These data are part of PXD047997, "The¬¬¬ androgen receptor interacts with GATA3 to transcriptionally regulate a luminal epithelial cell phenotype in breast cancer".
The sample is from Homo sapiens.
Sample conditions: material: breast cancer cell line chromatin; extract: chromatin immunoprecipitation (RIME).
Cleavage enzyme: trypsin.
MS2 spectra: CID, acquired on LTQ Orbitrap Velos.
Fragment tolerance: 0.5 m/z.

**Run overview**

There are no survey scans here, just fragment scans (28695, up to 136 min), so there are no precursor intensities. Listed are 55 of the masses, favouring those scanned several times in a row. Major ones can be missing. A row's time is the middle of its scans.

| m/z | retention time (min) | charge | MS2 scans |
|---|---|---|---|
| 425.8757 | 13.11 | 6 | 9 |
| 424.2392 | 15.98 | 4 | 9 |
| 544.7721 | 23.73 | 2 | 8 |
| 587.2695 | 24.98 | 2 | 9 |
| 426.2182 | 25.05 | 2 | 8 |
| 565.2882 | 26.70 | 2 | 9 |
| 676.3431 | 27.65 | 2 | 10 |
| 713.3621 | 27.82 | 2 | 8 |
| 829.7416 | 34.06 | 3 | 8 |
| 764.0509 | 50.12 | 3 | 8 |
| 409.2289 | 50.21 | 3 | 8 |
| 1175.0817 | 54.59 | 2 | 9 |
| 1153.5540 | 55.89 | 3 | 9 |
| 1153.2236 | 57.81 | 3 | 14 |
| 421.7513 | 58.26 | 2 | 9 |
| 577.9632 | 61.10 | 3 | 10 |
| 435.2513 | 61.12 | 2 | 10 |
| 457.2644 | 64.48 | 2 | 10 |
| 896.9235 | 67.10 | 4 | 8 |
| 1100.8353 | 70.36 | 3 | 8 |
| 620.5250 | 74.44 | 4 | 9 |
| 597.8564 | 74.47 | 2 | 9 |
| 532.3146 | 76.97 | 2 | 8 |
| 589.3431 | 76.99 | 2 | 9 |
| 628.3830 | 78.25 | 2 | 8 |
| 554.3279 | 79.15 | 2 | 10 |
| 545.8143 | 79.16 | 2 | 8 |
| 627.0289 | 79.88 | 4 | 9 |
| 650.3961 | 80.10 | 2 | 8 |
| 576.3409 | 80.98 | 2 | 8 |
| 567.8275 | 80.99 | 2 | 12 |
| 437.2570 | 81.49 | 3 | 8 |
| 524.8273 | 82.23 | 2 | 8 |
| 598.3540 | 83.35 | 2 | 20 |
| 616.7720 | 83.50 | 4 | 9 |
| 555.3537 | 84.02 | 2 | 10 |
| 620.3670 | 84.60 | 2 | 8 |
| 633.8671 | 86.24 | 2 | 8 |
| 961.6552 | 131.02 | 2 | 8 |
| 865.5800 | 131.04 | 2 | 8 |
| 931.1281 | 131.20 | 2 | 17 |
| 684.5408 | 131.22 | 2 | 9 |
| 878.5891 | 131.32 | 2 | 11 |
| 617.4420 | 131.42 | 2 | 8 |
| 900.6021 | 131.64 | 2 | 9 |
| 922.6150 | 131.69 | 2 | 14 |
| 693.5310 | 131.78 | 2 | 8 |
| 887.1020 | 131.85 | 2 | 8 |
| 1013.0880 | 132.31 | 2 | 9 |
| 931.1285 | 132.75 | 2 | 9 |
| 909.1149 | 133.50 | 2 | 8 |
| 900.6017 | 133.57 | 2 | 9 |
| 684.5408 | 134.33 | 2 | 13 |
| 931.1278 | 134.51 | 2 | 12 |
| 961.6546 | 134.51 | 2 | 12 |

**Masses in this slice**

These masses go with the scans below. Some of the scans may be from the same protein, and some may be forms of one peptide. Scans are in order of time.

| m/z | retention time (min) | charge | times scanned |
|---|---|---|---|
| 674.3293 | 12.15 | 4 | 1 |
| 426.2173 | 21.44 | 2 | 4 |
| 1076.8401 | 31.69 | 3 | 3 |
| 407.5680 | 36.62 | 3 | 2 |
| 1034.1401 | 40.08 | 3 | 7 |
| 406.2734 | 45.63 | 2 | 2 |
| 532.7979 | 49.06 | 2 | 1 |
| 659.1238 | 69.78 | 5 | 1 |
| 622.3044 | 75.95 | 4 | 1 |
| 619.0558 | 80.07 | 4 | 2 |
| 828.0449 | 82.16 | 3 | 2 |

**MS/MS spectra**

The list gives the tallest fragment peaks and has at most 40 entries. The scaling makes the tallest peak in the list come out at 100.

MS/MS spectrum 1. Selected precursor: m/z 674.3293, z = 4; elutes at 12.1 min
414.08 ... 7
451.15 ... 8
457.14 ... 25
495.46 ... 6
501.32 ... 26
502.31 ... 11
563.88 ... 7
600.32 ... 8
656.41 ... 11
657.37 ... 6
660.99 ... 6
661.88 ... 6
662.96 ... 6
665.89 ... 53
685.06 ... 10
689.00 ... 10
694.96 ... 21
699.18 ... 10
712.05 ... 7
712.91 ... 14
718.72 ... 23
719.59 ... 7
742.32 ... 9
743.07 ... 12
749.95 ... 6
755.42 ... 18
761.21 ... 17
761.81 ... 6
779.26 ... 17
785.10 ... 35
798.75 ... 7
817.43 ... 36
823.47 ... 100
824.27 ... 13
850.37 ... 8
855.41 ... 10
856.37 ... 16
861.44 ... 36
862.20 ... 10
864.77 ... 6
Rank 1: LNDAQAPKEEDN[Deamidated]NKPGKEDGNKPGK (prob. 0.40); else LNDAQAPKEEDNN[Deamidated]KPGKEDGNKPGK (prob. 0.35); else LN[Deamidated]DAQAPKEEDNNKPGKEDGNKPGK (prob. 0.10); else LNDAQ[Deamidated]APKEEDNNKPGKEDGNKPGK (prob. 0.10)
These differ only in where the modification sits.
Identified fragments, taking the likeliest candidate: 823.47 y23^3; 861.44 y24^3; 785.10 b14^2; 457.14 y13^3; 694.96 y19^3; 761.21 y21^3; 699.18 b19^3; 685.06 y13^2; 742.32 y14^2; 850.37 b24^3; 600.32 y6; 563.88 y11^2; 414.08 b4; 495.46 y14^3

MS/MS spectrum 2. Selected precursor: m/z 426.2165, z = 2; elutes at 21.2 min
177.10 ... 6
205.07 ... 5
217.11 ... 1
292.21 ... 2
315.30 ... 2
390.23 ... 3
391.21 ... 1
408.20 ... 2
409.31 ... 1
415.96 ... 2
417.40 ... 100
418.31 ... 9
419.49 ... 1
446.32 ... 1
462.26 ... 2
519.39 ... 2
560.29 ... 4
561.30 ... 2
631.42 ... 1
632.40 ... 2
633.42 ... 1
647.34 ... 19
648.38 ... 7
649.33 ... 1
Rank 1: GFSGLDGAK (prob. 0.90)
Identified fragments: 417.40 parent-H2O^2; 647.34 y7; 648.38 y7+i; 177.10 a2; 205.07 b2; 560.29 y6; 390.23 y4; 315.30 y7-H2O^2; 292.21 b3; 462.26 b5; 561.30 y6+i; 391.21 y4+i

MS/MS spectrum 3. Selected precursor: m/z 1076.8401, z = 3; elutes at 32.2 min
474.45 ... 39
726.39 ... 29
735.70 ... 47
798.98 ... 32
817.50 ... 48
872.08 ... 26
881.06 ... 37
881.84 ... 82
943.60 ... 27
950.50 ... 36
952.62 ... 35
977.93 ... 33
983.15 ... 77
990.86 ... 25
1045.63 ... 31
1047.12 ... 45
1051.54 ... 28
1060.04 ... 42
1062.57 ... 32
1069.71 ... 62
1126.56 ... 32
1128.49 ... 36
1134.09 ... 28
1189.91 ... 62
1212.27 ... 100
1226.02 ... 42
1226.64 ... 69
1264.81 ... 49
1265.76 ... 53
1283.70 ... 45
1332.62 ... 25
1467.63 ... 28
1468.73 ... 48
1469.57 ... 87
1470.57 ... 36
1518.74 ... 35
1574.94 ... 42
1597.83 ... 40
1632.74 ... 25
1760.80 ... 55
Rank 1: [Acetyl]-ERKFMSLQPSISVSEMEPNGTFSNNNSR (prob. 0.60); else none of these (prob. 0.40)
Identified fragments: 881.84 b15^2; 1060.04 b18^2; 798.98 y14^2; 1062.57 b8; 1467.63 y13; 1632.74 b14

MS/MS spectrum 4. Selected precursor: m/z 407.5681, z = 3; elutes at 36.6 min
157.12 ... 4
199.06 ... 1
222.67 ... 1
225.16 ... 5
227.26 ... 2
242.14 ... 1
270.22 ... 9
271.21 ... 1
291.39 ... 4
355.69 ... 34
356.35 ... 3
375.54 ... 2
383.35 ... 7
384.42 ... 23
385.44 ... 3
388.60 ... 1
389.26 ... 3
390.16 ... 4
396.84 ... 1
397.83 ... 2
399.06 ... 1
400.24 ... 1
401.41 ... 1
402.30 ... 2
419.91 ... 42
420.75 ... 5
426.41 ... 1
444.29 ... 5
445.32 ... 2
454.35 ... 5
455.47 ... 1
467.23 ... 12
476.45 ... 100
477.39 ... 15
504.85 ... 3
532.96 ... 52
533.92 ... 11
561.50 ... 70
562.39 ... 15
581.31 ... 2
Rank 1: VGIIAWHPTAR (prob. 0.99)
Identified fragments: 476.45 y8^2; 561.50 y10^2; 532.96 y9^2; 419.91 y7^2; 355.69 y9^3; 384.42 y6^2; 467.23 y8-H2O^2; 270.22 b3; 383.35 b4; 454.35 b5; 444.29 y4; 291.39 y5^2; 389.26 b7^2; 445.32 y4+i; 455.47 b5+i

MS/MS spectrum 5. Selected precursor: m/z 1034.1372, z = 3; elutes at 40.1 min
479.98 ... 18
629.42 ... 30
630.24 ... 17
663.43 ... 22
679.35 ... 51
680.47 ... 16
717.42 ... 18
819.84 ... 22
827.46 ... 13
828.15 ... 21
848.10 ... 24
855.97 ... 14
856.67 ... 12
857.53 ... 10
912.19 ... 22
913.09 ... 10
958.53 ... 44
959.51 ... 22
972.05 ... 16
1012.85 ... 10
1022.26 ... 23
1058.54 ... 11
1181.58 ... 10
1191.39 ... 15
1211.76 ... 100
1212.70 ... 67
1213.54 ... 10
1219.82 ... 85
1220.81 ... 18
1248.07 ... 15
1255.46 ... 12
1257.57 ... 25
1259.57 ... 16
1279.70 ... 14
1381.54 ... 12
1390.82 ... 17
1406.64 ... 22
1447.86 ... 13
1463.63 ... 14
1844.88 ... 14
Rank 1: GLP[Oxidation]GPP[Oxidation]GAPGPQGFQGP[Oxidation]PGEP[Oxidation]GEP[Oxidation]GASGPMGP[Oxidation]R (prob. 0.10); else GLP[Oxidation]GPPGAPGP[Oxidation]QGFQGPP[Oxidation]GEP[Oxidation]GEP[Oxidation]GASGPMGP[Oxidation]R (prob. 0.10); else GLP[Oxidation]GPPGAP[Oxidation]GPQGFQGP[Oxidation]PGEP[Oxidation]GEP[Oxidation]GASGPMGP[Oxidation]R (prob. 0.10); else none of these (prob. 0.70)
These differ only in where the modification sits.
Identified fragments, taking the likeliest candidate: 1211.76 y25^2; 679.35 b8; 958.53 y10; 629.42 y13^2; 1257.57 y13; 1022.26 y21^2; 959.51 y10+i; 479.98 y10^2; 717.42 y7; 1390.82 b15; 680.47 b8+i; 855.97 y18^2; 1463.63 b32^2; 1447.86 b16; 827.46 y17^2 or y9-H2O; 1058.54 b12

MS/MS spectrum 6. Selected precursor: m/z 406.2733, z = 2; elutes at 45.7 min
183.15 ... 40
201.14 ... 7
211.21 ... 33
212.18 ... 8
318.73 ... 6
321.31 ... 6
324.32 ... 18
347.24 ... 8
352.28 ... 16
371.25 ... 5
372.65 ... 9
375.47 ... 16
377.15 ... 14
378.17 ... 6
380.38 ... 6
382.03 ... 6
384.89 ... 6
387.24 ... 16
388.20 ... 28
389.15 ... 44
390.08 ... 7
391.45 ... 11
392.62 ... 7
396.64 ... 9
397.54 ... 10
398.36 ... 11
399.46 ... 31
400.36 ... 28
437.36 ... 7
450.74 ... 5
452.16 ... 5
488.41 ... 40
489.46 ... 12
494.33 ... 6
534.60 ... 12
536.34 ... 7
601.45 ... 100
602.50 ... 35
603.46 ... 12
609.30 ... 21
Rank 1: PILISLR (prob. 0.85); else none of these (prob. 0.15)
Identified fragments: 601.45 y5; 183.15 a2; 488.41 y4; 602.50 y5+i; 211.21 b2; 324.32 b3; 489.46 y4+i; 397.54 parent-H2O^2; 437.36 b4

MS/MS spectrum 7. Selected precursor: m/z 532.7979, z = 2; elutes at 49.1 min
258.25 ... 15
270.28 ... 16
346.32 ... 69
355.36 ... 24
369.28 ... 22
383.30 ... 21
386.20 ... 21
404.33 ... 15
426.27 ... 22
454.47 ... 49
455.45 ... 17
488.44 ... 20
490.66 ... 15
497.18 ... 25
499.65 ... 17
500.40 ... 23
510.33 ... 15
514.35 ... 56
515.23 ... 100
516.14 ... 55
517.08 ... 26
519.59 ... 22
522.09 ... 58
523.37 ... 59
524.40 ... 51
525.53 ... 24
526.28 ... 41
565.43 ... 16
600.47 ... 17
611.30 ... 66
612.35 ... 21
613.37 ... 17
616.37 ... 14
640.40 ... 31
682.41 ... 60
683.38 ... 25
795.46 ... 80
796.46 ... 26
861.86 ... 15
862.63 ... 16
Compared with scan 4, this peptide measures about 156.10 Da lighter. The peaks in common include scan 4's b3, b4 and b5.
Rank 1: VGIIAWHPTA (prob. 0.99)
Identified fragments: 795.46 y7; 611.30 y5; 682.41 y6; 523.37 parent-H2O^2; 454.47 b5; 640.40 b6; 796.46 y7+i; 683.38 y6+i; 355.36 a4; 383.30 b4; 612.35 y5+i; 488.44 b9^2; 455.45 b5+i; 270.28 b3

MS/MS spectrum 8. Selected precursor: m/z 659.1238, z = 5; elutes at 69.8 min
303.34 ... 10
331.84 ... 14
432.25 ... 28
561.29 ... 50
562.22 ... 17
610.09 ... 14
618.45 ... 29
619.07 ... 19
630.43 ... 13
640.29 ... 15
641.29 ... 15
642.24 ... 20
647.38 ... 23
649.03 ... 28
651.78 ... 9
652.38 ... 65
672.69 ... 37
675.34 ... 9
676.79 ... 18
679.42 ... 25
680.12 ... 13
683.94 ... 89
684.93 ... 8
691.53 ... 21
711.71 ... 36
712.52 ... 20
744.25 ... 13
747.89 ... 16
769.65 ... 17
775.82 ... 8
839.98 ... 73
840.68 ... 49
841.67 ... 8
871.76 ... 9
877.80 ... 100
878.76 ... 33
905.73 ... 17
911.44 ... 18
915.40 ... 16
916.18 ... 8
Rank 1: ADNKFN[Deamidated]KEQQN[Deamidated]AFYEILHLPNLTEEQR (prob. 0.15); else ADN[Deamidated]KFNKEQQN[Deamidated]AFYEILHLPNLTEEQR (prob. 0.10); else ADNKFN[Deamidated]KEQ[Deamidated]QNAFYEILHLPNLTEEQR (prob. 0.10); else ADNKFN[Deamidated]KEQQ[Deamidated]NAFYEILHLPNLTEEQR (prob. 0.10); else none of these (prob. 0.55)
These differ only in where the modification sits.
Identified fragments, taking the likeliest candidate: 877.80 y14^2 or b22^3; 839.98 b21^3; 561.29 y4; 432.25 y3; 619.07 y10^2; 911.44 b23^3; 769.65 b13^2 or b19^3; 562.22 y4+i; 915.40 b15^2; 331.84 y5^2; 303.34 y2; 675.34 y11^2

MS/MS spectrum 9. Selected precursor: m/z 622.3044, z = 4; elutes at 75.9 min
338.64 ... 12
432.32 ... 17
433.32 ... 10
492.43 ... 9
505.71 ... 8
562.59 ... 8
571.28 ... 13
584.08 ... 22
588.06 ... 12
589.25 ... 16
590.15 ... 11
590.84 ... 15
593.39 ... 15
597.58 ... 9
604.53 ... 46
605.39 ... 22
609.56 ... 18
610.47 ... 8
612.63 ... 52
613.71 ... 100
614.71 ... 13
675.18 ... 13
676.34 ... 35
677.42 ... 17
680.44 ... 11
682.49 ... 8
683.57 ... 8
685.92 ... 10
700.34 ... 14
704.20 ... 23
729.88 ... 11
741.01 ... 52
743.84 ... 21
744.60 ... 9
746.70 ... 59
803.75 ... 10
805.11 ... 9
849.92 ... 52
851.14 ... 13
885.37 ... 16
Rank 1: EQQNAFYEILHLPN[Deamidated]LNEEQR (prob. 0.35); else EQQNAFYEILHLPNLN[Deamidated]EEQR (prob. 0.30); else EQQNAFYEILHLPNLNEEQ[Deamidated]R (prob. 0.20); else none of these (prob. 0.15)
These differ only in where the modification sits.
Identified fragments, taking the likeliest candidate: 849.92 b14^2; 743.84 b12^2 or y18^3; 432.32 y3; 885.37 y14^2 or y7-H2O; 700.34 b6-H2O; 571.28 b5; 675.18 y5; 803.75 y13^2; 682.49 y11^2; 505.71 b8^2; 562.59 b9^2

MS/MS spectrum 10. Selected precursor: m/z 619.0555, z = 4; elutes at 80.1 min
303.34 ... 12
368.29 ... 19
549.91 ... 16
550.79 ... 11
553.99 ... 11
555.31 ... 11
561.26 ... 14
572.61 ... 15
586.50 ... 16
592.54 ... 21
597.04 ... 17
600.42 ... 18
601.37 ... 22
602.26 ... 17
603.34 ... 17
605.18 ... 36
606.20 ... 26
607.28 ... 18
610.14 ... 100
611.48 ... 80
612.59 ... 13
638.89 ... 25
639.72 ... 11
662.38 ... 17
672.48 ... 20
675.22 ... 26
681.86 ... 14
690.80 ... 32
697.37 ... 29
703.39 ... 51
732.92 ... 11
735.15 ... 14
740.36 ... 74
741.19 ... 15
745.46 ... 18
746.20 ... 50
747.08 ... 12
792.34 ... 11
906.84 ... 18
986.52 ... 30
Rank 1: EQQN[Deamidated]AFYEILHLPNLTEEQR (prob. 0.35); else EQ[Deamidated]QNAFYEILHLPNLTEEQR (prob. 0.25); else EQQ[Deamidated]NAFYEILHLPNLTEEQR (prob. 0.20); else none of these (prob. 0.20)
These differ only in where the modification sits.
Identified fragments, taking the likeliest candidate: 610.14 b10-H2O^2 or y10-H2O^2; 986.52 y8; 675.22 y11^2; 906.84 b15^2; 662.38 y5; 561.26 y4; 303.34 y2

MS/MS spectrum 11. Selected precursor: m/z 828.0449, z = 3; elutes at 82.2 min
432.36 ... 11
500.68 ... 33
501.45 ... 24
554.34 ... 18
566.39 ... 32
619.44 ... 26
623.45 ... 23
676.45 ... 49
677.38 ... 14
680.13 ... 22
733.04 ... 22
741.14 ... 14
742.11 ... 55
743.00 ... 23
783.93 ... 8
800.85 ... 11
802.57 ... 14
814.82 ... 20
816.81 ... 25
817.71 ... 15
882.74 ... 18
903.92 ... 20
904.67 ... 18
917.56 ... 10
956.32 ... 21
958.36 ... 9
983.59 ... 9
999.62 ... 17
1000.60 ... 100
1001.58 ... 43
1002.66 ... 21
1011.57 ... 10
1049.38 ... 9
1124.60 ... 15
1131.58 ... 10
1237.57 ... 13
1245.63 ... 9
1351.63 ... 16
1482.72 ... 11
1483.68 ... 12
Rank 1: EQQN[Deamidated]AFYEILNMPNLN[Deamidated]EEQR (prob. 0.40); else EQ[Deamidated]QNAFYEILNMPNLN[Deamidated]EEQR (prob. 0.15); else EQQ[Deamidated]NAFYEILNMPNLN[Deamidated]EEQR (prob. 0.15); else EQQN[Deamidated]AFYEILNMPN[Deamidated]LNEEQR (prob. 0.10); else none of these (prob. 0.20)
These differ only in where the modification sits.
Identified fragments, taking the likeliest candidate: 1000.60 y8; 742.11 b12^2; 676.45 y5; 1001.58 y8+i; 566.39 y9^2; 619.44 b10^2; 623.45 y10^2; 680.13 y11^2; 733.04 b12-H2O^2; 956.32 y15^2; 903.92 b15^2; 882.74 y14^2; 554.34 b5-H2O; 1351.63 b11; 1124.60 b9; 677.38 y5+i; 1237.57 b10; 1483.68 b12+i; 800.85 y13^2; 1482.72 b12; 432.36 y3; 1011.57 b8; 1131.58 y9; 1245.63 y10; 1049.38 y17^2; 983.59 y8-NH3 or a8

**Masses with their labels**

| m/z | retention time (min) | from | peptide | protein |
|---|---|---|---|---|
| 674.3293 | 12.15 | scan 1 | LNDAQAPKEEDN[Deamidated]NKPGKEDGNKPGK (site uncertain) | spa of Staphylococcus aureus, a contaminant |
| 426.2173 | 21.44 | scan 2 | GFSGLDGAK | COL1A1 |
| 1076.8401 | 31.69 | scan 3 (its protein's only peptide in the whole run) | [Acetyl]-ERKFMSLQPSISVSEMEPNGTFSNNNSR (uncertain) | CYSLTR2, if the peptide is right (rests on one peptide) |
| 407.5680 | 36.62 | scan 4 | VGIIAWHPTAR | CORO1B |
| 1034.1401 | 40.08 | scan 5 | GLP[Oxidation]GPP[Oxidation]GAPGPQGFQGP[Oxidation]PGEP[Oxidation]GEP[Oxidation]GASGPMGP[Oxidation]R (only a guess) | COL1A1, if the peptide is right |
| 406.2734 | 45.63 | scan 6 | PILISLR | CORO1B (or a close relative) |
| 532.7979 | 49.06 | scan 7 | VGIIAWHPTA | CORO1B |
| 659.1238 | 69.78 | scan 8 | ADNKFN[Deamidated]KEQQN[Deamidated]AFYEILHLPNLTEEQR (only a guess) | spa of Staphylococcus aureus, a contaminant, if the peptide is right |
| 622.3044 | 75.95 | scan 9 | EQQNAFYEILHLPN[Deamidated]LNEEQR (site uncertain) | spa of Staphylococcus aureus, a contaminant |
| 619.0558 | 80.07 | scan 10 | EQQN[Deamidated]AFYEILHLPNLTEEQR (only a guess) | spa of Staphylococcus aureus, a contaminant, if the peptide is right |
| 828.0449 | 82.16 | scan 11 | EQQN[Deamidated]AFYEILNMPNLN[Deamidated]EEQR (only a guess) | spa of Staphylococcus aureus, a contaminant, if the peptide is right |

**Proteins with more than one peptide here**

- Scans 1 and 9: 2 peptides of Immunoglobulin G-binding protein A (spa, P38507, Staphylococcus aureus), a common contaminant. These scans cover residues 219-238 and 320-344 of its 508 residues. Scans 8, 10 and 11 may belong here too.
- Scans 4, 6 and 7: 3 peptides of Coronin-1B (CORO1B, Q9BR76). These scans cover residues 135-145 and 387-393 of its 489 residues. 1 of the peptides could also come from a close relative.